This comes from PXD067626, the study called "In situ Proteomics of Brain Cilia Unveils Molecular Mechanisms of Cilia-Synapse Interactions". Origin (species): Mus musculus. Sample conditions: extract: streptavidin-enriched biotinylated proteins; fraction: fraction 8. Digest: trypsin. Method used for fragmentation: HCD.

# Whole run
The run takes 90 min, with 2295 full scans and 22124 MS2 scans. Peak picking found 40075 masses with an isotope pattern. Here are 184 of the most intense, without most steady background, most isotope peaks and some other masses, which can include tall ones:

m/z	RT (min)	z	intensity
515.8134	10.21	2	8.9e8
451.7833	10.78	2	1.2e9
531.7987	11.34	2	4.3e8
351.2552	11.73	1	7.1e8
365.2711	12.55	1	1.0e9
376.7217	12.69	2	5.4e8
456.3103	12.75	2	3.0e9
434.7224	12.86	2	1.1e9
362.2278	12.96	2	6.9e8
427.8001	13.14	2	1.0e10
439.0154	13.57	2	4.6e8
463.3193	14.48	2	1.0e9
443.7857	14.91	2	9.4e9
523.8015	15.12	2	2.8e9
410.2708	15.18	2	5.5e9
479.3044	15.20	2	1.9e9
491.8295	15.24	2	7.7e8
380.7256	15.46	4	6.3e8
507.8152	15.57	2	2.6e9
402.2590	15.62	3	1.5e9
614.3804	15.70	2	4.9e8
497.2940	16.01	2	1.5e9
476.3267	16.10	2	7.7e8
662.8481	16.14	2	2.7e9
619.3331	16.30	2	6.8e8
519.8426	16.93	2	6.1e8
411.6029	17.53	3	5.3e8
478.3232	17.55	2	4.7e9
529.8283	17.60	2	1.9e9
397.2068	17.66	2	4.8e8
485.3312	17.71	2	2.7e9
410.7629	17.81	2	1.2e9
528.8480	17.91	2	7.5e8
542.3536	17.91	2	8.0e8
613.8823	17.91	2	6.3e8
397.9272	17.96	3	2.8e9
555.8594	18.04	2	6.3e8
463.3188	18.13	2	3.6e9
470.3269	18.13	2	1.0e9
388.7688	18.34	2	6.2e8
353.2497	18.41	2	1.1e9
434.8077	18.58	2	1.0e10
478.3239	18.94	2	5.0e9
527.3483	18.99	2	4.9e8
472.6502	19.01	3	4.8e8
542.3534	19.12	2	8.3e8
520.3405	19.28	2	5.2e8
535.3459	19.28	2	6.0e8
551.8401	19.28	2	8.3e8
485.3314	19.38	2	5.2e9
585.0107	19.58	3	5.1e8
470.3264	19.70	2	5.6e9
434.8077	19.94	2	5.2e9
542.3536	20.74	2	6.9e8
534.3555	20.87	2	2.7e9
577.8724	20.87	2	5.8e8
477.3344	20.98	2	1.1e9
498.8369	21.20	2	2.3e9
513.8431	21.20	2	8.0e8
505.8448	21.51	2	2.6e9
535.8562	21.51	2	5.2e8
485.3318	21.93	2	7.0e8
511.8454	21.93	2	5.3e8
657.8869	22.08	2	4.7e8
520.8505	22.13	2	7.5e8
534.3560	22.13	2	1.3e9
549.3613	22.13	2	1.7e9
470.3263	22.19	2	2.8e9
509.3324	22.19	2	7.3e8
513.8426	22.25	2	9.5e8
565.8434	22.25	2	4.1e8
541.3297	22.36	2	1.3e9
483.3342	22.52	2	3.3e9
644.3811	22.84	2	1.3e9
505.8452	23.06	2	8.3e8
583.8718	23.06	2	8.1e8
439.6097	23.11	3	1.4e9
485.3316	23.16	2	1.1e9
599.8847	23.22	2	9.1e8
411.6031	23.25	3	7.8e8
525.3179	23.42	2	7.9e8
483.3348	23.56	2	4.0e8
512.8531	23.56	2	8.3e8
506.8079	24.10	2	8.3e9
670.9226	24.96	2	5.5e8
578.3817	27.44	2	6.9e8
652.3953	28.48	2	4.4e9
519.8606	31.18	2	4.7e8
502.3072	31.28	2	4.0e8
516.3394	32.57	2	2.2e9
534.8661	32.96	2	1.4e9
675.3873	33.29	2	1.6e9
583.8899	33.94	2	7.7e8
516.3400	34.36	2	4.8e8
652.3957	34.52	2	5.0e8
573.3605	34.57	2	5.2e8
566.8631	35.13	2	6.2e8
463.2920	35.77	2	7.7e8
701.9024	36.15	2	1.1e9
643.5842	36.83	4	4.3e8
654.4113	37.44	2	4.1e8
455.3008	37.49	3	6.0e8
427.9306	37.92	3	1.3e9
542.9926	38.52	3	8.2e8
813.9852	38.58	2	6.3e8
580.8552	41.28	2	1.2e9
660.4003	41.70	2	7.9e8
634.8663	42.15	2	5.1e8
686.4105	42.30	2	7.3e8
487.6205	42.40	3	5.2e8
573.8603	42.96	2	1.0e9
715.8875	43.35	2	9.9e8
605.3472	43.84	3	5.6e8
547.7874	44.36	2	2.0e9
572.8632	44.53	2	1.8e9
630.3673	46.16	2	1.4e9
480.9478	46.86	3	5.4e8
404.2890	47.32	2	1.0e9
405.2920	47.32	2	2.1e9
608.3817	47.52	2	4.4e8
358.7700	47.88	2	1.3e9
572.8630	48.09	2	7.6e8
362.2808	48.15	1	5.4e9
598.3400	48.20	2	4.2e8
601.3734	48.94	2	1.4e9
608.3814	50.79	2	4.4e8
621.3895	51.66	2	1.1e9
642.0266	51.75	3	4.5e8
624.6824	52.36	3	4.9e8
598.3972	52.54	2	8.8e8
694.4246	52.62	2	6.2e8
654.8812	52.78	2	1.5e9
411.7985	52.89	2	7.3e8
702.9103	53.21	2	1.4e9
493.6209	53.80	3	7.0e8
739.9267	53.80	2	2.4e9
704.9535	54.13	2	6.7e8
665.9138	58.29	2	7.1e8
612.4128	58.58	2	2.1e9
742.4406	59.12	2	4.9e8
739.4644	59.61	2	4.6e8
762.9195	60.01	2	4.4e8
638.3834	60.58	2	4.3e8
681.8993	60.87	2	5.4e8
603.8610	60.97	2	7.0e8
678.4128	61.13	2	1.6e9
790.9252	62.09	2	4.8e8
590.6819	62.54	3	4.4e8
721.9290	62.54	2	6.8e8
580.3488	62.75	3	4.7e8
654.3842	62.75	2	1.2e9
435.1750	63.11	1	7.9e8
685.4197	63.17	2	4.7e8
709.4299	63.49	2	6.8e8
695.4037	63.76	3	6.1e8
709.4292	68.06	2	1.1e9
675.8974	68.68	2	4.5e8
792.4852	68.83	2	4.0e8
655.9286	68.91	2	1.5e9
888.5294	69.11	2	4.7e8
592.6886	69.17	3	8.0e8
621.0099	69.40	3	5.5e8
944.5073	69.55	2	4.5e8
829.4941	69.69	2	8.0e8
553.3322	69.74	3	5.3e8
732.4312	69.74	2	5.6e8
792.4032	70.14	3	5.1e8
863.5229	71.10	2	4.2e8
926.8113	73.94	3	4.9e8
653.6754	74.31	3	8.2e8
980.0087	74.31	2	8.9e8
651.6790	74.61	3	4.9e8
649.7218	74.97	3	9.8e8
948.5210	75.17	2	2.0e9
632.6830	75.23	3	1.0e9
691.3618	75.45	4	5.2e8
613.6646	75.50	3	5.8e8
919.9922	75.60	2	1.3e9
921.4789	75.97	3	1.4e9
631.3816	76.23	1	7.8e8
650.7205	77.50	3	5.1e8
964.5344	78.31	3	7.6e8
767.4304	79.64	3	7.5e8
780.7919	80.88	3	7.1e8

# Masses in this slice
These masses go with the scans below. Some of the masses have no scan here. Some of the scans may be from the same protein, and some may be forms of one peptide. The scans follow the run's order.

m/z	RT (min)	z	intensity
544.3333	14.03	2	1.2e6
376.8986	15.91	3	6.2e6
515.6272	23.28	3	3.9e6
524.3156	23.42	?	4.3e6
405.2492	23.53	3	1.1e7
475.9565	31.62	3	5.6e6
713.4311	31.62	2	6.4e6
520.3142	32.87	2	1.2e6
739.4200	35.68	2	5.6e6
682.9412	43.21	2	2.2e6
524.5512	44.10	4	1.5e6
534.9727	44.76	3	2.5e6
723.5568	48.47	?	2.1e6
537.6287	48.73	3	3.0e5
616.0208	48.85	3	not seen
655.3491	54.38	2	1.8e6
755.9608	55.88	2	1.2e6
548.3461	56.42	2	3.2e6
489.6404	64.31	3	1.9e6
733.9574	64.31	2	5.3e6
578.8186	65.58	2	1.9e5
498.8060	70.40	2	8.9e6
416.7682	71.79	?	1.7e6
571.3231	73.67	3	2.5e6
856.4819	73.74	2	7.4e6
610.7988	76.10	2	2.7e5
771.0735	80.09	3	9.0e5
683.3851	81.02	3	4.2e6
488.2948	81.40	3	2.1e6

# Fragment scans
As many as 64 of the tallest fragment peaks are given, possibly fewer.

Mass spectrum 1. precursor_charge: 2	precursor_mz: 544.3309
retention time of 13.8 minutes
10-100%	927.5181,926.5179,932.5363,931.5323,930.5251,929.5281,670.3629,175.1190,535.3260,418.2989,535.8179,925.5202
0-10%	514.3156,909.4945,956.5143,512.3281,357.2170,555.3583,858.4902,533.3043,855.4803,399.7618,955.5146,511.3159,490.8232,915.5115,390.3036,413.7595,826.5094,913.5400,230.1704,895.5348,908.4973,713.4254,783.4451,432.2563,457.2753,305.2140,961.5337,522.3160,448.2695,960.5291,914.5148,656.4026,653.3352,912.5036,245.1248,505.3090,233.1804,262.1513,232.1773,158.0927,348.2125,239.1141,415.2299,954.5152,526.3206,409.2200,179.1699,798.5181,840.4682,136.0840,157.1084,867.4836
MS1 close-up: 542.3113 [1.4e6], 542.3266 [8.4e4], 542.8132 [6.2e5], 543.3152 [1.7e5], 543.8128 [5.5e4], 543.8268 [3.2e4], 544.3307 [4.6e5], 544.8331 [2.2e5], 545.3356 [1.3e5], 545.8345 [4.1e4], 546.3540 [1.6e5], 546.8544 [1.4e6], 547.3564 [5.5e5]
Candidate: [TMTpro]-IHTGLSR
Chance of being right: 99%
Could also be: none in contention
Protein: 2-oxoglutarate dehydrogenase-like, mitochondrial (Ogdhl, E9Q7L0)
Marked peaks: 175.1190 is y1, 262.1513 is y2, 432.2563 is y4, 533.3043 is y5, 670.3629 is y6, 418.2989 is b1, 555.3583 is b2, 656.4026 is b3, 713.4254 is b4, 357.2170 is b4++, 826.5094 is b5, 413.7595 is b5++, 913.5400 is b6, 457.2753 is b6++, 157.1084 is y1-H2O, 158.0927 is y1-NH3, 245.1248 is y2-NH3, 415.2299 is y4-NH3, 653.3352 is y6-NH3, 348.2125 is b4-H2O++, 895.5348 is b6-H2O, 448.2695 is b6-H2O++, 390.3036 is a1, 798.5181 is a5, 535.3260 is parent-H2O++, 535.8179 is parent-NH3++, 409.2200 is int. HTGL, 305.2140 is intact tag

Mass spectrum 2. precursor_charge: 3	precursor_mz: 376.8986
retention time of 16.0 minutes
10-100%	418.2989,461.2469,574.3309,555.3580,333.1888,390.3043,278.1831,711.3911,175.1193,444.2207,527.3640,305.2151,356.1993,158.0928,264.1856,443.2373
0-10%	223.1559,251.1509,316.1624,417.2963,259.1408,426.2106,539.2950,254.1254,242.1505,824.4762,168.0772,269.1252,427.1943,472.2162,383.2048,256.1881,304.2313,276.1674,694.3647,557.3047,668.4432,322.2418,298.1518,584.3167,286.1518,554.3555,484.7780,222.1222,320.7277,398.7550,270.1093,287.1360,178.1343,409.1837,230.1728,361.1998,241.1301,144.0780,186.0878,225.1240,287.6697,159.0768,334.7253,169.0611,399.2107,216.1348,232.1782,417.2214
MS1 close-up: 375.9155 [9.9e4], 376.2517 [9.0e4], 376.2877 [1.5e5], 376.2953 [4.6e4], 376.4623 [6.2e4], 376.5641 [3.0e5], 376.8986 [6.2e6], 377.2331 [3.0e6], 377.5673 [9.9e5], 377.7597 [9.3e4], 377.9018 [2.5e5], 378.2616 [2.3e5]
Candidate: [TMTpro]-LHIQGTR
Chance of being right: 98%
Could also be: none in contention
Protein: Mitochondrial outer membrane protein SLC25A46 (Slc25a46, Q9CQS4)
Marked peaks: 175.1193 is y1, 276.1674 is y2, 333.1888 is y3, 461.2469 is y4, 574.3309 is y5, 287.6697 is y5++, 711.3911 is y6, 356.1993 is y6++, 418.2989 is b1, 555.3580 is b2, 278.1831 is b2++, 668.4432 is b3, 334.7253 is b3++, 398.7550 is b4++, 158.0928 is y1-NH3, 259.1408 is y2-NH3, 316.1624 is y3-NH3, 443.2373 is y4-H2O, 444.2207 is y4-NH3, 222.1222 is y4-H2O++, 557.3047 is y5-NH3, 694.3647 is y6-NH3, 390.3043 is a1, 527.3640 is a2, 159.0768 is int. GT, 186.0878 is int. QG, 223.1559 is int. HI-CO, 242.1505 is int. IQ, 251.1509 is int. HI, 269.1252 is int. QGT-H2O, 287.1360 is int. QGT, 305.2151 is intact tag

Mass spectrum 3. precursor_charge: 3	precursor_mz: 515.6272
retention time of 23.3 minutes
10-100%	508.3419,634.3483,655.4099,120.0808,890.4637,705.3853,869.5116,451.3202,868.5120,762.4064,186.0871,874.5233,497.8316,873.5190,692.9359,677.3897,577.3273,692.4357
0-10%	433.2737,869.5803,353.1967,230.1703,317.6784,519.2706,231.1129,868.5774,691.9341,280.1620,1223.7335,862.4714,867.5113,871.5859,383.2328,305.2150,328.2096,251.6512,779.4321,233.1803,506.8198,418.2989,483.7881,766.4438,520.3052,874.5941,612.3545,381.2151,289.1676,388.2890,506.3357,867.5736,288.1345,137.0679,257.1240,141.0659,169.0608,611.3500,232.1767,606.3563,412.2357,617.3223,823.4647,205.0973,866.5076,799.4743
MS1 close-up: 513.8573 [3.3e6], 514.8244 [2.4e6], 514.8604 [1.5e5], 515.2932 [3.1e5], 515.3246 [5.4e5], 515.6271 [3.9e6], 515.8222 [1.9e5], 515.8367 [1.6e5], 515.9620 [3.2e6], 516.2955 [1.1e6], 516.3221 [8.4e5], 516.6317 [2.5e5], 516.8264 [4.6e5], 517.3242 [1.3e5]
Candidate: [TMTpro]-QSGGAGQFGK[TMTpro]
Chance of being right: 99%
Could also be: none in contention
Protein: Elongation factor G, mitochondrial (Gfm1, Q8K0D5)
Marked peaks: 451.3202 is y1, 508.3419 is y2, 655.4099 is y3, 328.2096 is y3++, 433.2737 is b1, 520.3052 is b2, 577.3273 is b3, 634.3483 is b4, 705.3853 is b5, 762.4064 is b6, 890.4637 is b7, 766.4438 is y4-NH3, 823.4647 is y5-NH3, 412.2357 is y5-NH3++, 617.3223 is b4-NH3, 606.3563 is a4, 677.3897 is a5, 862.4714 is a7, 186.0871 is int. GQ, 205.0973 is int. FG, 257.1240 is int. AGQ, 120.0808 is imm F, 305.2150 is intact tag

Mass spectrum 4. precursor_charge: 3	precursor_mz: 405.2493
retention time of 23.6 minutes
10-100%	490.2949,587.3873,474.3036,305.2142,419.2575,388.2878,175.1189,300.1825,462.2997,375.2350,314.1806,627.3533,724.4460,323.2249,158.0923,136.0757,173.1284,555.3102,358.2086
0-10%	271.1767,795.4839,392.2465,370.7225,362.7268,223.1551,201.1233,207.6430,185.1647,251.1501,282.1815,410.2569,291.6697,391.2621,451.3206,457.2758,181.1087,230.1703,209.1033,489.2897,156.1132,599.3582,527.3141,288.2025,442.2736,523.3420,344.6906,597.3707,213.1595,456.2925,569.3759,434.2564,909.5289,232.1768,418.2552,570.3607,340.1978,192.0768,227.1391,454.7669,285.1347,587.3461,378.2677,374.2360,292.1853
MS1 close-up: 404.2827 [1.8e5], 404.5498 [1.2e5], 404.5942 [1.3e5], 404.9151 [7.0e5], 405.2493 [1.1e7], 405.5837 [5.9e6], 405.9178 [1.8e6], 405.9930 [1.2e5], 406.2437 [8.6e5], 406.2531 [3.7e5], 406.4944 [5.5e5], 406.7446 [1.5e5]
Candidate: [TMTpro]-NAHLVSLR
Chance of being right: 99%
Could also be: none in contention
Protein: 2-oxoglutarate dehydrogenase-like, mitochondrial (Ogdhl, E9Q7L0)
Marked peaks: 175.1189 is y1, 288.2025 is y2, 375.2350 is y3, 474.3036 is y4, 587.3873 is y5, 724.4460 is y6, 362.7268 is y6++, 795.4839 is y7, 419.2575 is b1, 490.2949 is b2, 627.3533 is b3, 314.1806 is b3++, 370.7225 is b4++, 158.0923 is y1-NH3, 271.1767 is y2-NH3, 358.2086 is y3-NH3, 456.2925 is y4-H2O, 457.2758 is y4-NH3, 569.3759 is y5-H2O, 570.3607 is y5-NH3, 454.7669 is b6-H2O++, 391.2621 is a1, 462.2997 is a2, 599.3582 is a3, 173.1284 is int. SL-CO, 181.1087 is int. AH-CO, 185.1647 is int. LV-CO, 201.1233 is int. SL, 209.1033 is int. AH, 213.1595 is int. LV, 223.1551 is int. HL-CO, 251.1501 is int. HL, 305.2142 is intact tag

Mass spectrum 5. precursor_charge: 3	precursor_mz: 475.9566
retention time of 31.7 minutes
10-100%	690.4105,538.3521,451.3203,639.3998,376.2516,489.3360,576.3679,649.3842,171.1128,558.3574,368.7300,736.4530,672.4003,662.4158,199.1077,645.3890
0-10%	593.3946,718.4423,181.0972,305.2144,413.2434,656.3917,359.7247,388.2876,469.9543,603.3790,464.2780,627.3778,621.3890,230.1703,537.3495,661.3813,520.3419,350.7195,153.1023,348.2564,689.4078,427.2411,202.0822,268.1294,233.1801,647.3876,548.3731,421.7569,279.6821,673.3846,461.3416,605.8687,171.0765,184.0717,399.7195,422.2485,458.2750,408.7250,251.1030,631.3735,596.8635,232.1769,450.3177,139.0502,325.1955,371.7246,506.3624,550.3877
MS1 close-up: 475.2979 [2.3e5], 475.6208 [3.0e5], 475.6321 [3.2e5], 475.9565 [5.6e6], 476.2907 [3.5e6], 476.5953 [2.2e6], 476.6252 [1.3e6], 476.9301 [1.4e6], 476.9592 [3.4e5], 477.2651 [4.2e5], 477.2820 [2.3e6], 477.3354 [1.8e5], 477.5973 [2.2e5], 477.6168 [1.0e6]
Candidate: [TMTpro]-ALSNPTSK[TMTpro]
Chance of being right: 99%
Could also be: none in contention
Protein: NADP-dependent malic enzyme (Me1, P06801) (or a close relative)
Marked peaks: 451.3203 is y1, 538.3521 is y2, 639.3998 is y3, 736.4530 is y4, 368.7300 is y4++, 376.2516 is b1, 489.3360 is b2, 576.3679 is b3, 690.4105 is b4, 520.3419 is y2-H2O, 621.3890 is y3-H2O, 718.4423 is y4-H2O, 359.7247 is y4-H2O++, 558.3574 is b3-H2O, 672.4003 is b4-H2O, 673.3846 is b4-NH3, 348.2564 is a1, 461.3416 is a2, 548.3731 is a3, 662.4158 is a4, 469.9543 is parent-H2O+++, 171.1128 is int. PT-CO, 181.0972 is int. PT-H2O, 184.0717 is int. SN-H2O, 199.1077 is int. PT, 202.0822 is int. SN, 305.2144 is intact tag

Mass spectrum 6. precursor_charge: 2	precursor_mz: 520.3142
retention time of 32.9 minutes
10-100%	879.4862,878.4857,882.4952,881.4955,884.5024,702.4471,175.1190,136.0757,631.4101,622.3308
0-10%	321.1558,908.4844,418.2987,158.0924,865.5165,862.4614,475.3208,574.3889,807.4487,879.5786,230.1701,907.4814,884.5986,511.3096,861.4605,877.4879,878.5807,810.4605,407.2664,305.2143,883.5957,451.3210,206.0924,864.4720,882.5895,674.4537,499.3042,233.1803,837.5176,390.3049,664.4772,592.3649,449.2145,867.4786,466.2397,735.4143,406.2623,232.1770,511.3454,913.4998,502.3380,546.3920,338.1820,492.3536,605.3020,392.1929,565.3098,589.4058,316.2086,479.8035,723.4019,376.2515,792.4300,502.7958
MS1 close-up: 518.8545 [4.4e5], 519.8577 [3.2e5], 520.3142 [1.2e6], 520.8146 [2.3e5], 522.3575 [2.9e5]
Candidate: [TMTpro]-LGVGAYR
Chance of being right: 99%
Could also be: none in contention
Protein: Aspartate aminotransferase, mitochondrial (Got2, P05202) (or a close relative)
Marked peaks: 175.1190 is y1, 338.1820 is y2, 466.2397 is y4, 565.3098 is y5, 622.3308 is y6, 418.2987 is b1, 475.3208 is b2, 574.3889 is b3, 631.4101 is b4, 702.4471 is b5, 865.5165 is b6, 158.0924 is y1-NH3, 321.1558 is y2-NH3, 392.1929 is y3-NH3, 449.2145 is y4-NH3, 605.3020 is y6-NH3, 390.3049 is a1, 546.3920 is a3, 674.4537 is a5, 837.5176 is a6, 511.3096 is parent-H2O++, 136.0757 is imm Y, 305.2143 is intact tag

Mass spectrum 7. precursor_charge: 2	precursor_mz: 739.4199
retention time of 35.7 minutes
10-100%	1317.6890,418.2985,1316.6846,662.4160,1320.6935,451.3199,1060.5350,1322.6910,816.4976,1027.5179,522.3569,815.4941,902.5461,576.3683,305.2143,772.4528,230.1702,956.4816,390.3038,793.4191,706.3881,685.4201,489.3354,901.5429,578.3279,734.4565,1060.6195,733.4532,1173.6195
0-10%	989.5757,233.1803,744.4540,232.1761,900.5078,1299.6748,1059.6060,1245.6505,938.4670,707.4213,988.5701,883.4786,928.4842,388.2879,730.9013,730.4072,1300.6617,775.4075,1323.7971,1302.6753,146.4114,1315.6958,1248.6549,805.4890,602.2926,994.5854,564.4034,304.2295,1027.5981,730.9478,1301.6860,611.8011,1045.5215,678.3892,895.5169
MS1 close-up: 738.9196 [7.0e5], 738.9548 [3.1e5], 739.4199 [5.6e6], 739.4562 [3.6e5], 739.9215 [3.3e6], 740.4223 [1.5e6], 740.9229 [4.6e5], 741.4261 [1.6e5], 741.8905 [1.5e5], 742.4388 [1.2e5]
Candidate: [TMTpro]-LC[Carbamidomethyl]QSYAK[TMTpro]
Chance of being right: 99%
Could also be: none in contention
Protein: Aspartate aminotransferase, mitochondrial (Got2, P05202)
Marked peaks: 451.3199 is y1, 522.3569 is y2, 685.4201 is y3, 772.4528 is y4, 900.5078 is y5, 1060.5350 is y6, 418.2985 is b1, 578.3279 is b2, 706.3881 is b3, 793.4191 is b4, 956.4816 is b5, 1027.5179 is b6, 883.4786 is y5-NH3, 775.4075 is b4-H2O, 938.4670 is b5-H2O, 390.3038 is a1, 678.3892 is a3, 928.4842 is a5, 730.4072 is parent-H2O++, 730.9013 is parent-NH3++, 305.2143 is intact tag

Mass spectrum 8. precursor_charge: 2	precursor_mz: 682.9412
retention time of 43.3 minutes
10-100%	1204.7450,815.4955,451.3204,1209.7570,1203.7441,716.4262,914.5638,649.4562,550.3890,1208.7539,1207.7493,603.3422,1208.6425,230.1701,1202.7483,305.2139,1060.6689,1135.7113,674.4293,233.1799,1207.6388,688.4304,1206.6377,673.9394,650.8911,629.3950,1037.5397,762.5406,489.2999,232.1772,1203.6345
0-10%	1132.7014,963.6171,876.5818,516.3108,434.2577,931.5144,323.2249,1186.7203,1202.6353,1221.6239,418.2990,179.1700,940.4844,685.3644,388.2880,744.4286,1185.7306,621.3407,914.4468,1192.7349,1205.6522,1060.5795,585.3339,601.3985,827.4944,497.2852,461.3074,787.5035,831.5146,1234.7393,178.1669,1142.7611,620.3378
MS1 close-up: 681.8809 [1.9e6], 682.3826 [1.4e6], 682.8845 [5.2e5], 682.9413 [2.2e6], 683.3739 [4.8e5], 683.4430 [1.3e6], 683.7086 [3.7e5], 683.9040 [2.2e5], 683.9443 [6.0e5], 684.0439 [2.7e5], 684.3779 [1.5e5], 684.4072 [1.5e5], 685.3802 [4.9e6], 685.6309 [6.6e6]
Candidate: [TMTpro]-PSNIVVK[TMTpro]
Chance of being right: 99%
Could also be: none in contention
Protein: Mitogen-activated protein kinase 8 (Mapk8, Q91Y86) (or a close relative)
Marked peaks: 451.3204 is y1, 550.3890 is y2, 649.4562 is y3, 762.5406 is y4, 876.5818 is y5, 963.6171 is y6, 489.2999 is b2, 603.3422 is b3, 716.4262 is b4, 815.4955 is b5, 914.5638 is b6, 585.3339 is b3-H2O, 461.3074 is a2, 688.4304 is a4, 787.5035 is a5, 673.9394 is parent-H2O++, 674.4293 is parent-NH3++, 305.2139 is intact tag

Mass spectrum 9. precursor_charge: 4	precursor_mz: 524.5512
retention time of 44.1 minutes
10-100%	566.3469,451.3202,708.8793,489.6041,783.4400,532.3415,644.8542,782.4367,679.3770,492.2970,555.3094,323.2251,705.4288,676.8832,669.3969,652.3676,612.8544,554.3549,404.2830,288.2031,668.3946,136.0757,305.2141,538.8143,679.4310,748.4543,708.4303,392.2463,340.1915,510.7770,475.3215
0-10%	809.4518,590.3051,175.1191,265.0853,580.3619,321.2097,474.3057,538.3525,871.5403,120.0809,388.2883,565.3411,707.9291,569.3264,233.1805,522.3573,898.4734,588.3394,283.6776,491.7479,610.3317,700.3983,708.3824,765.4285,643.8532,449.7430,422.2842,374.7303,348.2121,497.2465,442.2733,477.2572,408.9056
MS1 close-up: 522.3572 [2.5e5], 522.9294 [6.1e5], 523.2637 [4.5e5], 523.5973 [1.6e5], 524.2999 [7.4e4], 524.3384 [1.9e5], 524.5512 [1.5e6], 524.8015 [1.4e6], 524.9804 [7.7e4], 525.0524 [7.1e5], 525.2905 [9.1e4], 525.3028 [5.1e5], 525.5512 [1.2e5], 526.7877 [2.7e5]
Candidate: [TMTpro]-VAGM[Oxidation]LQRPDQLDK[TMTpro]
Chance of being right: 99%
Could also be: none in contention
Protein: Exocyst complex component 3 (Exoc3, Q6KAR6)
Marked peaks: 451.3202 is y1, 566.3469 is y2, 283.6776 is y2++, 679.4310 is y3, 588.3394 is y7++, 652.3676 is y8++, 404.2830 is b1, 475.3215 is b2, 532.3415 is b3, 679.3770 is b4, 538.8143 is b7++, 644.8542 is b9++, 708.8793 is b10++, 765.4285 is b11++, 643.8532 is y8-NH3++, 700.3983 is y9-NH3++, 497.2465 is int. QRPD, 305.2141 is intact tag

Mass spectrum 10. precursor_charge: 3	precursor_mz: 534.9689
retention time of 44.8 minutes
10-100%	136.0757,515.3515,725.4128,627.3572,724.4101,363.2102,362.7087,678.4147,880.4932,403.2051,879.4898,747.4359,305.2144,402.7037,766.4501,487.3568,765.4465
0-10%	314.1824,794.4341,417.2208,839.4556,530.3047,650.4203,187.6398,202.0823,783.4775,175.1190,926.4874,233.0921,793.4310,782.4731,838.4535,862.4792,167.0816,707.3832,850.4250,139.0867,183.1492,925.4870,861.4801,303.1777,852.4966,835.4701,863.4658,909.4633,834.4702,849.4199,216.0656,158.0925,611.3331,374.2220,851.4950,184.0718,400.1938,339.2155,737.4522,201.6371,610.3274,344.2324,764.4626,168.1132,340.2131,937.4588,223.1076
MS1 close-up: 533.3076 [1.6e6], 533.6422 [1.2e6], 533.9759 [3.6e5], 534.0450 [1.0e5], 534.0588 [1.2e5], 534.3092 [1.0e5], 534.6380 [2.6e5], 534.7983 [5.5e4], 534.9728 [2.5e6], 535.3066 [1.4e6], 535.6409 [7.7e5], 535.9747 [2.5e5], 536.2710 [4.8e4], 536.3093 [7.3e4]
Candidate: [TMTpro]-PLYSNPPLNGAR
Chance of being right: 99%
Could also be: none in contention
Protein: Aspartate aminotransferase, mitochondrial (Got2, P05202)
Marked peaks: 175.1190 is y1, 303.1777 is y3, 417.2208 is y4, 530.3047 is y5, 627.3572 is y6, 314.1824 is y6++, 724.4101 is y7, 362.7087 is y7++, 838.4535 is y8, 925.4870 is y9, 515.3515 is b2, 678.4147 is b3, 765.4465 is b4, 879.4898 is b5, 158.0925 is y1-NH3, 400.1938 is y4-NH3, 610.3274 is y6-NH3, 707.3832 is y7-NH3, 747.4359 is b4-H2O, 861.4801 is b5-H2O, 487.3568 is a2, 650.4203 is a3, 737.4522 is a4, 851.4950 is a5, 184.0718 is int. SN-H2O, 202.0823 is int. SN, 136.0757 is imm Y, 305.2144 is intact tag

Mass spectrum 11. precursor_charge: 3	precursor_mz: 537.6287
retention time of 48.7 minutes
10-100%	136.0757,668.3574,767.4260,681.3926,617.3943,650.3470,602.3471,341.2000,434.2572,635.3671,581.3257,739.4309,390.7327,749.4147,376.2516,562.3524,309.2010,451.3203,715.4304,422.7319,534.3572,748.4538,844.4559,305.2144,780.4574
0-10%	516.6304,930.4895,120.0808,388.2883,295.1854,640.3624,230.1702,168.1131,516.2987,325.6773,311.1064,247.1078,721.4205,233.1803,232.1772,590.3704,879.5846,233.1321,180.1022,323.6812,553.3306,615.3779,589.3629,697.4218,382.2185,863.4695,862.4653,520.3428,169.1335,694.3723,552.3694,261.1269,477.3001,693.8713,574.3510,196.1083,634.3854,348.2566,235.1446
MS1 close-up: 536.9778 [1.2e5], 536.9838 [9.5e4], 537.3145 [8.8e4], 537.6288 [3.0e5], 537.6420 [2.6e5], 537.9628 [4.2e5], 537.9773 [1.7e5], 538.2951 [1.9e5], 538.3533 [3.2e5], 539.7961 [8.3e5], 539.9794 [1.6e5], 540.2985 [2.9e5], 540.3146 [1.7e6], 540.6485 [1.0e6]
Candidate: [TMTpro]-EFSVYM[Oxidation]T[Dehydrated]K[TMTpro]
Chance of being right: 90%
Could also be: none in contention
Protein: Aspartate aminotransferase, mitochondrial (Got2, P05202)
Marked peaks: 451.3203 is y1, 534.3572 is y2, 681.3926 is y3, 341.2000 is y3++, 844.4559 is y4, 422.7319 is y4++, 434.2572 is b1, 581.3257 is b2, 668.3574 is b3, 767.4260 is b4, 930.4895 is b5, 617.3943 is y3-CH4SO, 309.2010 is y3-CH4SO++, 780.4574 is y4-CH4SO, 390.7327 is y4-CH4SO++, 650.3470 is b3-H2O, 749.4147 is b4-H2O, 553.3306 is a2, 640.3624 is a3, 739.4309 is a4, 516.2987 is parent-CH4SO+++, 311.1064 is int. YM[Oxidation], 120.0808 is imm F, 136.0757 is imm Y, 305.2144 is intact tag, 516.6304 is parent-CH4SO+++ isotope

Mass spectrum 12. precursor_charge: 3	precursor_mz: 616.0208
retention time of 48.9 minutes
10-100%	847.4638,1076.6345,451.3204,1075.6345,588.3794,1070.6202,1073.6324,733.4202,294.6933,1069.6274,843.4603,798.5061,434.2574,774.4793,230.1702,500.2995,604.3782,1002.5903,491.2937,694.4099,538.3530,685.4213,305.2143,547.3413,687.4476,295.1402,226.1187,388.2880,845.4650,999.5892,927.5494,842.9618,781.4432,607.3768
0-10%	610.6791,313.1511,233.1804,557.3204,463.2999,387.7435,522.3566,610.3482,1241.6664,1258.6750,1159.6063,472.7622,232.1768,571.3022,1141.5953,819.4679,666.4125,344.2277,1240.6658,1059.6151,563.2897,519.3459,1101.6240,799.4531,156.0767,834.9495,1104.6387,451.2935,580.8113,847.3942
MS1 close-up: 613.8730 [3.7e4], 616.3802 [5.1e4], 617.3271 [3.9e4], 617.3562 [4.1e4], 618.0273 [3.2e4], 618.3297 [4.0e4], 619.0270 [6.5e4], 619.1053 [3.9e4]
Candidate: [TMTpro]-WLENPQSVHK[TMTpro]
Chance of being right: 99%
Could also be: none in contention
Protein: 2-oxoglutarate dehydrogenase-like, mitochondrial (Ogdhl, E9Q7L0)
Marked peaks: 451.3204 is y1, 588.3794 is y2, 294.6933 is y2++, 687.4476 is y3, 344.2277 is y3++, 774.4793 is y4, 387.7435 is y4++, 999.5892 is y6, 500.2995 is y6++, 557.3204 is y7++, 491.2937 is b1, 604.3782 is b2, 733.4202 is b3, 847.4638 is b4, 1159.6063 is b7, 1258.6750 is b8, 1141.5953 is b7-H2O, 1240.6658 is b8-H2O, 463.2999 is a1, 819.4679 is a4, 610.3482 is parent-NH3+++, 295.1402 is int. PQS-H2O, 313.1511 is int. PQS, 305.2143 is intact tag, 610.6791 is parent-NH3+++ isotope, 1241.6664 is b8-H2O isotope

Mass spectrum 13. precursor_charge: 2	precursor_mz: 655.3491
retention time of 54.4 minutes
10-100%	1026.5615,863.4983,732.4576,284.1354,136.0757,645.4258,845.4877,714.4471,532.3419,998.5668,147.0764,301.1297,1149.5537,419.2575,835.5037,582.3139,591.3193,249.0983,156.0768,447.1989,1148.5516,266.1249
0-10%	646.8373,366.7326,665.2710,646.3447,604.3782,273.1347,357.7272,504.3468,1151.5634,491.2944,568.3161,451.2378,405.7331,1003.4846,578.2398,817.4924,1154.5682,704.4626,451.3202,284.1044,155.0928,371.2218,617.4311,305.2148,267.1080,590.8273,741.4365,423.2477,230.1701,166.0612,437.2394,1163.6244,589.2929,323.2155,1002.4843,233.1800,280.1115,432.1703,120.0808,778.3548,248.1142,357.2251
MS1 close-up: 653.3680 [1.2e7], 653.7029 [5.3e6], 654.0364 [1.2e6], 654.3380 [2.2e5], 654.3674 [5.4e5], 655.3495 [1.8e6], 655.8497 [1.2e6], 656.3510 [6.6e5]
Candidate: [TMTpro]-NLLSMYHQ
Chance of being right: 99%
Could also be: none in contention
Protein: Exocyst complex component 3 (Exoc3, Q6KAR6)
Marked peaks: 147.0764 is y1, 284.1354 is y2, 447.1989 is y3, 578.2398 is y4, 665.2710 is y5, 778.3548 is y6, 419.2575 is b1, 532.3419 is b2, 645.4258 is b3, 732.4576 is b4, 863.4983 is b5, 1026.5615 is b6, 1163.6244 is b7, 582.3139 is b7++, 266.1249 is y2-H2O, 267.1080 is y2-NH3, 714.4471 is b4-H2O, 845.4877 is b5-H2O, 504.3468 is a2, 617.4311 is a3, 704.4626 is a4, 835.5037 is a5, 998.5668 is a6, 646.3447 is parent-H2O++, 646.8373 is parent-NH3++, 273.1347 is int. YH-CO, 301.1297 is int. YH, 432.1703 is int. MYH, 136.0757 is imm Y, 305.2148 is intact tag

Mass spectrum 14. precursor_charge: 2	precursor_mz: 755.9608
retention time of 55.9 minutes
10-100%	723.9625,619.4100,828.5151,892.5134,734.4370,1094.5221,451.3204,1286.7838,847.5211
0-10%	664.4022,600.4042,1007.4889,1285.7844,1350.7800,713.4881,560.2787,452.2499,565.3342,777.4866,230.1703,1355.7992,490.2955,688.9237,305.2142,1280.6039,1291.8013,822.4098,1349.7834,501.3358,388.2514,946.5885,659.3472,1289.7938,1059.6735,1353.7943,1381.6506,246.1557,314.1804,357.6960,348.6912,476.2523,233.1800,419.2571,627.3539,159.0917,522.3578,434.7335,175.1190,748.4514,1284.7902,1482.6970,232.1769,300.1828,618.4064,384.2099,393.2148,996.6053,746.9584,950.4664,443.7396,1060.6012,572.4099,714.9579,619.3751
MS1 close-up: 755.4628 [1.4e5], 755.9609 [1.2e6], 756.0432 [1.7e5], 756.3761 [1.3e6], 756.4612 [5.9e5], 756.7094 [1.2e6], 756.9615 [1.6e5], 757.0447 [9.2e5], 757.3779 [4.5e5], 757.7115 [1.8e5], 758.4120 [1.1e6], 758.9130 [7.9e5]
Candidate: [TMTpro]-M[Oxidation]LVIDPAK[TMTpro]
Chance of being right: 99%
Could also be: none in contention
Protein: a variant or close relative of Mitogen-activated protein kinase 8 (Mapk8, Q91Y86)
Marked peaks: 451.3204 is y1, 522.3578 is y2, 619.4100 is y3, 734.4370 is y4, 847.5211 is y5, 946.5885 is y6, 1059.6735 is y7, 452.2499 is b1, 565.3342 is b2, 664.4022 is b3, 777.4866 is b4, 892.5134 is b5, 1060.6012 is b7, 501.3358 is b2-CH4SO, 600.4042 is b3-CH4SO, 713.4881 is b4-CH4SO, 828.5151 is b5-CH4SO, 996.6053 is b7-CH4SO, 723.9625 is parent-CH4SO++, 746.9584 is parent-H2O++, 305.2142 is intact tag
Looks chimeric with: [TMTpro]-NAHSATTWSGQYVGGAEAR/3 at m/z 756.38, with 175.1190 is y1, 246.1557 is y2, 490.2955 is b2, 560.2787 is y6, 627.3539 is b3, 659.3472 is y7, 822.4098 is y8, 950.4664 is y9, 1007.4889 is y10, 1094.5221 is y11, 1280.6039 is y12, 1381.6506 is y13, 1482.6970 is y14

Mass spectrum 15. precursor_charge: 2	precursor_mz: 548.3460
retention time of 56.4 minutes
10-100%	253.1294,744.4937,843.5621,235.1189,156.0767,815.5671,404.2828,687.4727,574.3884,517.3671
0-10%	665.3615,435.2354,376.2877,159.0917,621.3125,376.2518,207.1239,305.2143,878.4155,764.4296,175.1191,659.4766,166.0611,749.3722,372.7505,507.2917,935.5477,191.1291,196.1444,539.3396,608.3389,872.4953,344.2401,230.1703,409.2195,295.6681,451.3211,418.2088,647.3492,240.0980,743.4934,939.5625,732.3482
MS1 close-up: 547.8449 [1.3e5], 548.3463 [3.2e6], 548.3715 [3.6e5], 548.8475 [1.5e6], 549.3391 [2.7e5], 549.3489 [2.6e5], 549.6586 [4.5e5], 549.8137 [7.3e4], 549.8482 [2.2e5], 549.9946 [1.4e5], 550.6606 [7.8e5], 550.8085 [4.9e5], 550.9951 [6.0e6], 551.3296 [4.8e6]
Candidate: [TMTpro]-VIGLGVPH
Chance of being right: 99%
Could also be: none in contention
Protein: Mitochondrial outer membrane protein SLC25A46 (Slc25a46, Q9CQS4)
Marked peaks: 156.0767 is y1, 253.1294 is y2, 409.2195 is y4, 404.2828 is b1, 517.3671 is b2, 574.3884 is b3, 687.4727 is b4, 744.4937 is b5, 843.5621 is b6, 235.1189 is y2-H2O, 376.2877 is a1, 659.4766 is a4, 815.5671 is a6, 539.3396 is parent-H2O++, 305.2143 is intact tag

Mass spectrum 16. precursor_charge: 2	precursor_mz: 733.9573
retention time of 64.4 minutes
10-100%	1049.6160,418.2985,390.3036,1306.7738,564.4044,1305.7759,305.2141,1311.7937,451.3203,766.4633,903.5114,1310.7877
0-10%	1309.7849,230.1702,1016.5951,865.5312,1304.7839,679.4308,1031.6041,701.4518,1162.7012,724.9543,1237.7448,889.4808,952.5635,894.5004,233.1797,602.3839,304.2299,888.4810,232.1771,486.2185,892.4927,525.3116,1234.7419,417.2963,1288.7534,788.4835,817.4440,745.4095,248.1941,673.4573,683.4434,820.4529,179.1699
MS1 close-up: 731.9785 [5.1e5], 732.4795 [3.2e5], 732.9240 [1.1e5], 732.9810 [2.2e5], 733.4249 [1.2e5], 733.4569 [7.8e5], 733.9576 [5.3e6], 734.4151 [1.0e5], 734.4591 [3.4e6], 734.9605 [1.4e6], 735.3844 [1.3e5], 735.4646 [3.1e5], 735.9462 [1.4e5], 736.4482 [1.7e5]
Candidate: [TMTpro]-IPSVSDLK[TMTpro]
Chance of being right: 99%
Could also be: none in contention
Protein: Elongation factor G, mitochondrial (Gfm1, Q8K0D5)
Marked peaks: 451.3203 is y1, 564.4044 is y2, 679.4308 is y3, 766.4633 is y4, 865.5312 is y5, 952.5635 is y6, 1049.6160 is y7, 525.3116 is y7++, 418.2985 is b1, 602.3839 is b3, 701.4518 is b4, 788.4835 is b5, 903.5114 is b6, 1016.5951 is b7, 1031.6041 is y7-H2O, 683.4434 is b4-H2O, 390.3036 is a1, 673.4573 is a4, 724.9543 is parent-H2O++, 486.2185 is int. PSVSD, 305.2141 is intact tag

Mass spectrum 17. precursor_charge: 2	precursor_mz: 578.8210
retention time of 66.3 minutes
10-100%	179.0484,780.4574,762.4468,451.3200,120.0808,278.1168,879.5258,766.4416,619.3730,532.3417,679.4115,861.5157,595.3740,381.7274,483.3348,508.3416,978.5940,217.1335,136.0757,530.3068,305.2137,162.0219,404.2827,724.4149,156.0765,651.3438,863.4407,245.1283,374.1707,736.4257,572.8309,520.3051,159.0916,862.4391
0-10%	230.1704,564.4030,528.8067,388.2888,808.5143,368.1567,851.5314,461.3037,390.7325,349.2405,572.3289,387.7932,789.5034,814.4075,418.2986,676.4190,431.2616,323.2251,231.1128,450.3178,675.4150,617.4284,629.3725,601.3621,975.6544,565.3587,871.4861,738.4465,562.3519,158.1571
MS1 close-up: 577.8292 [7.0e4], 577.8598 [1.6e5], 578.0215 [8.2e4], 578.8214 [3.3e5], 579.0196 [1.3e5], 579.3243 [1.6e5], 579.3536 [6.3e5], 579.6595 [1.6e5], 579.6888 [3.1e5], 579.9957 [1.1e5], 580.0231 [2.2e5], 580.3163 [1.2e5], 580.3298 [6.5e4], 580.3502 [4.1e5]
Candidate: [TMTpro]-VGAFTVVC[Carbamidomethyl]
Chance of being right: 99%
Could also be: none in contention
Protein: Aspartate aminotransferase, mitochondrial (Got2, P05202)
Marked peaks: 179.0484 is y1, 278.1168 is y2, 404.2827 is b1, 461.3037 is b2, 532.3417 is b3, 679.4115 is b4, 780.4574 is b5, 879.5258 is b6, 978.5940 is b7, 762.4468 is b5-H2O, 861.5157 is b6-H2O, 851.5314 is a6, 120.0808 is imm F, 305.2137 is intact tag

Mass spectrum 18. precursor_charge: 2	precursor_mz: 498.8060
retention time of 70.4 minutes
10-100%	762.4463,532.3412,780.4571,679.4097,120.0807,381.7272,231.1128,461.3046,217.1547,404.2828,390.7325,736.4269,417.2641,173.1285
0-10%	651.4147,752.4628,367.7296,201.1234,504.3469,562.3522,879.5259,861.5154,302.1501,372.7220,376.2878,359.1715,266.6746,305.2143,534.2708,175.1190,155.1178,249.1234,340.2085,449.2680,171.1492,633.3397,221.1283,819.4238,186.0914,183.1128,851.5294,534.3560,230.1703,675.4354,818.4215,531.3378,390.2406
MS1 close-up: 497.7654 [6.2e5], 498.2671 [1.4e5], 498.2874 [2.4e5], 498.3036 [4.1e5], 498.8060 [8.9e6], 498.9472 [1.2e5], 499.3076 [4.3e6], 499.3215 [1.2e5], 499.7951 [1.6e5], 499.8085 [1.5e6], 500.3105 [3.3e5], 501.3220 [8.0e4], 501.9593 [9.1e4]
Relative to scan 17, the neutral mass is about 160.03 Da lighter. The peaks in common include that scan's b1, b2, b3, b4, b5 and b6.
Candidate: [TMTpro]-VGAFTVV
Chance of being right: 99%
Could also be: none in contention
Protein: Aspartate aminotransferase, mitochondrial (Got2, P05202)
Marked peaks: 217.1547 is y2, 404.2828 is b1, 461.3046 is b2, 532.3412 is b3, 679.4097 is b4, 780.4571 is b5, 879.5259 is b6, 762.4463 is b5-H2O, 861.5154 is b6-H2O, 376.2878 is a1, 504.3469 is a3, 651.4147 is a4, 752.4628 is a5, 851.5294 is a6, 173.1285 is int. TV-CO, 183.1128 is int. TV-H2O, 201.1234 is int. TV, 221.1283 is int. FT-CO, 231.1128 is int. FT-H2O, 249.1234 is int. FT, 120.0807 is imm F, 305.2143 is intact tag

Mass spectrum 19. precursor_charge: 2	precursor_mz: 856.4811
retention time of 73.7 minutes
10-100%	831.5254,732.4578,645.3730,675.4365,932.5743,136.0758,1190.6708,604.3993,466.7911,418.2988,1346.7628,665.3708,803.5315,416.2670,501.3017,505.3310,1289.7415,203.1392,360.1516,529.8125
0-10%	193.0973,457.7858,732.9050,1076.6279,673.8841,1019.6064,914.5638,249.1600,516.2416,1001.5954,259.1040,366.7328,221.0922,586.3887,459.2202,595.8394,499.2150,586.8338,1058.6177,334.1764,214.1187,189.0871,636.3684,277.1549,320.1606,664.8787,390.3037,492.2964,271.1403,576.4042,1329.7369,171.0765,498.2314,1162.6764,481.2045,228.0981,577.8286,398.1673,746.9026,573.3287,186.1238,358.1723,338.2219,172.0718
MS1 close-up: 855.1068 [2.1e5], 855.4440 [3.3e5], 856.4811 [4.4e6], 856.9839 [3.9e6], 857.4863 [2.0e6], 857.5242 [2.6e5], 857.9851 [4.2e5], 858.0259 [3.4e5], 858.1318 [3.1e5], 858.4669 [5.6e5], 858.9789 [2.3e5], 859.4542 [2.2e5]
Candidate: [TMTpro]-ISVAGVTSGNVGYLA
Chance of being right: 99%
Could also be: none in contention
Protein: Aspartate aminotransferase, mitochondrial (Got2, P05202)
Marked peaks: 203.1392 is y2, 418.2988 is b1, 505.3310 is b2, 604.3993 is b3, 675.4365 is b4, 732.4578 is b5, 831.5254 is b6, 932.5743 is b7, 1019.6064 is b8, 1076.6279 is b9, 1190.6708 is b10, 1289.7415 is b11, 1346.7628 is b12, 586.3887 is b3-H2O, 914.5638 is b7-H2O, 1001.5954 is b8-H2O, 1058.6177 is b9-H2O, 1329.7369 is b12-NH3, 390.3037 is a1, 576.4042 is a3, 803.5315 is a6, 1162.6764 is a10, 171.0765 is int. TS-H2O, 172.0718 is int. GN, 186.1238 is int. NV-CO, 189.0871 is int. TS, 193.0973 is int. GY-CO, 214.1187 is int. NV, 221.0922 is int. GY, 249.1600 is int. YL-CO, 259.1040 is int. SGN, 271.1403 is int. GNV, 277.1549 is int. YL, 320.1606 is int. VGY, 334.1764 is int. GYL, 358.1723 is int. SGNV, 360.1516 is int. TSGN, 136.0758 is imm Y

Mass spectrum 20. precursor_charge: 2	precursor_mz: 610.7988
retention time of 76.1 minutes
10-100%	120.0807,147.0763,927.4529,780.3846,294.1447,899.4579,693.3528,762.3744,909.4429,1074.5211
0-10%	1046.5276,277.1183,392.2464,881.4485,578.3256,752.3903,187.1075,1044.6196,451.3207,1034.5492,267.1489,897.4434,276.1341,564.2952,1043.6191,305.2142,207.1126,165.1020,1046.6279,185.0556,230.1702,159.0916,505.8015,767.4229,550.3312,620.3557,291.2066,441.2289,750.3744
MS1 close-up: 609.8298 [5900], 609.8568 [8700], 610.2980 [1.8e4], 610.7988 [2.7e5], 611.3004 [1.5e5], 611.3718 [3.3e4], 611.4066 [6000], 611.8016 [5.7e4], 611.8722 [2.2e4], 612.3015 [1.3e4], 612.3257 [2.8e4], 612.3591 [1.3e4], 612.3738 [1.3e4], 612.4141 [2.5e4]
Candidate: [TMTpro]-SWDSFFQ
Chance of being right: 99%
Could also be: none in contention
Protein: 2-oxoglutarate dehydrogenase-like, mitochondrial (Ogdhl, E9Q7L0)
Marked peaks: 147.0763 is y1, 294.1447 is y2, 392.2464 is b1, 578.3256 is b2, 693.3528 is b3, 780.3846 is b4, 927.4529 is b5, 1074.5211 is b6, 276.1341 is y2-H2O, 277.1183 is y2-NH3, 762.3744 is b4-H2O, 909.4429 is b5-H2O, 550.3312 is a2, 752.3903 is a4, 899.4579 is a5, 1046.5276 is a6, 120.0807 is imm F, 159.0916 is imm W, 305.2142 is intact tag

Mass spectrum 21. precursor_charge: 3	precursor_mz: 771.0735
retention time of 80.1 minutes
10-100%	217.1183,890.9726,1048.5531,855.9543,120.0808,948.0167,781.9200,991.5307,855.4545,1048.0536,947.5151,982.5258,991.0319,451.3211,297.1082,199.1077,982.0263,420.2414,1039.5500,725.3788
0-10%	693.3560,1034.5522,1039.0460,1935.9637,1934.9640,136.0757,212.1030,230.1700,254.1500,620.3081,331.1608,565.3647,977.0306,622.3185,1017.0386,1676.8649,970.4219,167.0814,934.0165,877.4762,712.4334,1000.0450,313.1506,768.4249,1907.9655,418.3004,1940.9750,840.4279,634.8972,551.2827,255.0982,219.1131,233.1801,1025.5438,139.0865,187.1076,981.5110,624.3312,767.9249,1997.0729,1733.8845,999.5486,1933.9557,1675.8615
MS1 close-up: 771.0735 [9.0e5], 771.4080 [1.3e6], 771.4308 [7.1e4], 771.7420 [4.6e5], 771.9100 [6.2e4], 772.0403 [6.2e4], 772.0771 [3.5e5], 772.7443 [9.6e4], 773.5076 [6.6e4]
Candidate: [TMTpro]-DMAAFNERPIIFALSNPT
Chance of being right: 99%
Could also be: none in contention
Protein: NADP-dependent malic enzyme (Me1, P06801)
Marked peaks: 217.1183 is y2, 331.1608 is y3, 420.2414 is b1, 551.2827 is b2, 622.3185 is b3, 693.3560 is b4, 840.4279 is b5, 620.3081 is b8++, 725.3788 is b10++, 781.9200 is b11++, 855.4545 is b12++, 890.9726 is b13++, 947.5151 is b14++, 991.0319 is b15++, 1048.0536 is b16++, 199.1077 is y2-H2O, 313.1506 is y3-H2O, 982.0263 is b15-H2O++, 982.5258 is b15-NH3++, 1039.0460 is b16-H2O++, 212.1030 is int. NP, 219.1131 is int. AF, 120.0808 is imm F, 855.9543 is b12++ isotope, 948.0167 is b14++ isotope, 991.5307 is b15++ isotope, 1039.5500 is b16-H2O++ isotope, 1048.5531 is b16++ isotope

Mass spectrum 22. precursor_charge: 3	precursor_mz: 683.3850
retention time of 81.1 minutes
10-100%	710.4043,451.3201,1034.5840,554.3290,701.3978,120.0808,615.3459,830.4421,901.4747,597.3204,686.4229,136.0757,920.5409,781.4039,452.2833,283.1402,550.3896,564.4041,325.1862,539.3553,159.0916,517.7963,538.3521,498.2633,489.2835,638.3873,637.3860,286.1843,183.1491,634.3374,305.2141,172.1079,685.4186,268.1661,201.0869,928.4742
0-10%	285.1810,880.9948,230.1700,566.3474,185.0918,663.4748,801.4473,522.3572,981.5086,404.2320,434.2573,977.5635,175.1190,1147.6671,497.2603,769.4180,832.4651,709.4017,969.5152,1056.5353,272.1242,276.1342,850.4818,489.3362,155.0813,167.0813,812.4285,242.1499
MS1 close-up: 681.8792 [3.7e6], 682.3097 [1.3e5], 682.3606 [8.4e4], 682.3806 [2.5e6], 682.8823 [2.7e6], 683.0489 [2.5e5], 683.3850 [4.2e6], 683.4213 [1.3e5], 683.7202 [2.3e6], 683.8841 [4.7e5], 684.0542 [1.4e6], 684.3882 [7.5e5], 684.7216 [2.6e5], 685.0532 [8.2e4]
Candidate: [TMTpro]-EYLPIGGLAEFCK[TMTpro]
Chance of being right: 99%
Could also be: none in contention
Protein: Aspartate aminotransferase, mitochondrial (Got2, P05202)
Marked peaks: 451.3201 is y1, 554.3290 is y2, 701.3978 is y3, 830.4421 is y4, 901.4747 is y5, 434.2573 is b1, 597.3204 is b2, 710.4043 is b3, 920.5409 is b5, 977.5635 is b6, 1034.5840 is b7, 1147.6671 is b8, 812.4285 is y4-H2O, 201.0869 is int. AE, 242.1499 is int. GLA, 268.1661 is int. PIG, 325.1862 is int. PIGG, 120.0808 is imm F, 136.0757 is imm Y, 305.2141 is intact tag

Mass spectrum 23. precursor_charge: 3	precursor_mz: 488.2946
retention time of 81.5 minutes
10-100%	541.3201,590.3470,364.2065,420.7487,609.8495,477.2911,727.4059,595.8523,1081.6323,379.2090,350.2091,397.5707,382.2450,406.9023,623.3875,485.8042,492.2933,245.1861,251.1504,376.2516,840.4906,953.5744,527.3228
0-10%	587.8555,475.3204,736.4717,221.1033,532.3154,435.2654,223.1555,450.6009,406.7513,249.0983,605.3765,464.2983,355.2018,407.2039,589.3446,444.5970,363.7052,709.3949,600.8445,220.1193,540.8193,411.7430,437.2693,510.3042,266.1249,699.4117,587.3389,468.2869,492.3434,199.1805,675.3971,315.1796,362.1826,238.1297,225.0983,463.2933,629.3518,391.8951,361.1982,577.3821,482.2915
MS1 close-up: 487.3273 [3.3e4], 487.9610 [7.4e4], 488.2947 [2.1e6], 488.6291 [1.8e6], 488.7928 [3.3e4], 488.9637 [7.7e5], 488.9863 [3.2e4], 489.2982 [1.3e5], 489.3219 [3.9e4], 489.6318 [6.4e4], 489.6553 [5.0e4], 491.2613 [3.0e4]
Candidate: [TMTpro]-AVDHILQHLL
Chance of being right: 99%
Could also be: none in contention
Protein: Haloacid dehalogenase-like hydrolase domain-containing protein 2 (Hdhd2, Q3UGR5)
Marked peaks: 245.1861 is y2, 382.2450 is y3, 510.3042 is y4, 623.3875 is y5, 736.4717 is y6, 437.2693 is y7++, 376.2516 is b1, 475.3204 is b2, 590.3470 is b3, 727.4059 is b4, 364.2065 is b4++, 840.4906 is b5, 420.7487 is b5++, 953.5744 is b6, 477.2911 is b6++, 1081.6323 is b7, 541.3201 is b7++, 609.8495 is b8++, 492.2933 is y4-H2O, 709.3949 is b4-H2O, 355.2018 is b4-H2O++, 411.7430 is b5-H2O++, 468.2869 is b6-H2O++, 532.3154 is b7-H2O++, 600.8445 is b8-H2O++, 699.4117 is a4, 482.2915 is parent-H2O+++, 223.1555 is int. HI-CO, 238.1297 is int. QH-CO, 251.1504 is int. HI, 266.1249 is int. QH, 379.2090 is int. LQH

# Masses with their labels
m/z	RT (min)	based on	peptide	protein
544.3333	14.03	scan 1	[TMTpro]-IHTGLSR	Ogdhl
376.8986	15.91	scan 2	[TMTpro]-LHIQGTR	Slc25a46
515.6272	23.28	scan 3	[TMTpro]-QSGGAGQFGK[TMTpro]	Gfm1
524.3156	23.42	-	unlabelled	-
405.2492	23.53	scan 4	[TMTpro]-NAHLVSLR	Ogdhl
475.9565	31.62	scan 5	[TMTpro]-ALSNPTSK[TMTpro]	Me1 (or a close relative)
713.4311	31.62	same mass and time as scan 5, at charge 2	[TMTpro]-ALSNPTSK[TMTpro]	Me1 (or a close relative)
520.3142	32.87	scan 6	[TMTpro]-LGVGAYR	Got2 (or a close relative)
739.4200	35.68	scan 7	[TMTpro]-LC[Carbamidomethyl]QSYAK[TMTpro]	Got2
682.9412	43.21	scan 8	[TMTpro]-PSNIVVK[TMTpro]	Mapk8 (or a close relative)
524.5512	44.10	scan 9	[TMTpro]-VAGM[Oxidation]LQRPDQLDK[TMTpro]	Exoc3
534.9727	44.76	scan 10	[TMTpro]-PLYSNPPLNGAR	Got2
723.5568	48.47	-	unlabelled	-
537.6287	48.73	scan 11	[TMTpro]-EFSVYM[Oxidation]T[Dehydrated]K[TMTpro]	Got2
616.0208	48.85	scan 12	[TMTpro]-WLENPQSVHK[TMTpro]	Ogdhl
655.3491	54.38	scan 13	[TMTpro]-NLLSMYHQ	Exoc3
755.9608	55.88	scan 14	[TMTpro]-M[Oxidation]LVIDPAK[TMTpro]	a variant or close relative of Mapk8
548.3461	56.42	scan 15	[TMTpro]-VIGLGVPH	Slc25a46
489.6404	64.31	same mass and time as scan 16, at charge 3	[TMTpro]-IPSVSDLK[TMTpro]	Gfm1
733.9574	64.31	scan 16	[TMTpro]-IPSVSDLK[TMTpro]	Gfm1
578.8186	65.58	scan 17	[TMTpro]-VGAFTVVC[Carbamidomethyl]	Got2
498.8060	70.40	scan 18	[TMTpro]-VGAFTVV	Got2
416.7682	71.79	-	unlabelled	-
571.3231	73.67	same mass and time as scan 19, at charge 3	[TMTpro]-ISVAGVTSGNVGYLA	Got2
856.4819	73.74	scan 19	[TMTpro]-ISVAGVTSGNVGYLA	Got2
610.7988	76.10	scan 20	[TMTpro]-SWDSFFQ	Ogdhl
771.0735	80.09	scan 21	[TMTpro]-DMAAFNERPIIFALSNPT	Me1
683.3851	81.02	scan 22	[TMTpro]-EYLPIGGLAEFCK[TMTpro]	Got2
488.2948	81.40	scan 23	[TMTpro]-AVDHILQHLL	Hdhd2

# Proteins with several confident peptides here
- Scans 1, 4, 12 and 20: 4 peptides of 2-oxoglutarate dehydrogenase-like, mitochondrial (Ogdhl, E9Q7L0). These scans cover residues 59-75, 637-643 and 1005-1012 of its 1029 residues.
- Scans 2 and 15: 2 peptides of Mitochondrial outer membrane protein SLC25A46 (Slc25a46, Q9CQS4). These scans cover residues 247-254 and 341-347 of its 418 residues.
- Scans 3 and 16: 2 peptides of Elongation factor G, mitochondrial (Gfm1, Q8K0D5). These scans cover residues 274-281 and 542-551 of its 751 residues.
- Scans 5 and 21: 2 peptides of NADP-dependent malic enzyme (Me1, P06801). These scans cover residues 393-412 of its 572 residues. 1 of the peptides could also come from a close relative.
- Scans 6, 7, 10, 11, 17, 18, 19 and 22: 8 peptides of Aspartate aminotransferase, mitochondrial (Got2, P05202). These scans cover residues 62-68, 95-107, 273-279, 288-295, 314-325, 397-404 and 408-422 of its 430 residues. 1 of the peptides could also come from a close relative.
- Scans 8 and 14: 2 peptides of Mitogen-activated protein kinase 8 (Mapk8, Q91Y86) or of its close relatives.
- Scans 9 and 13: 2 peptides of Exocyst complex component 3 (Exoc3, Q6KAR6). These scans cover residues 26-38 and 320-327 of its 755 residues.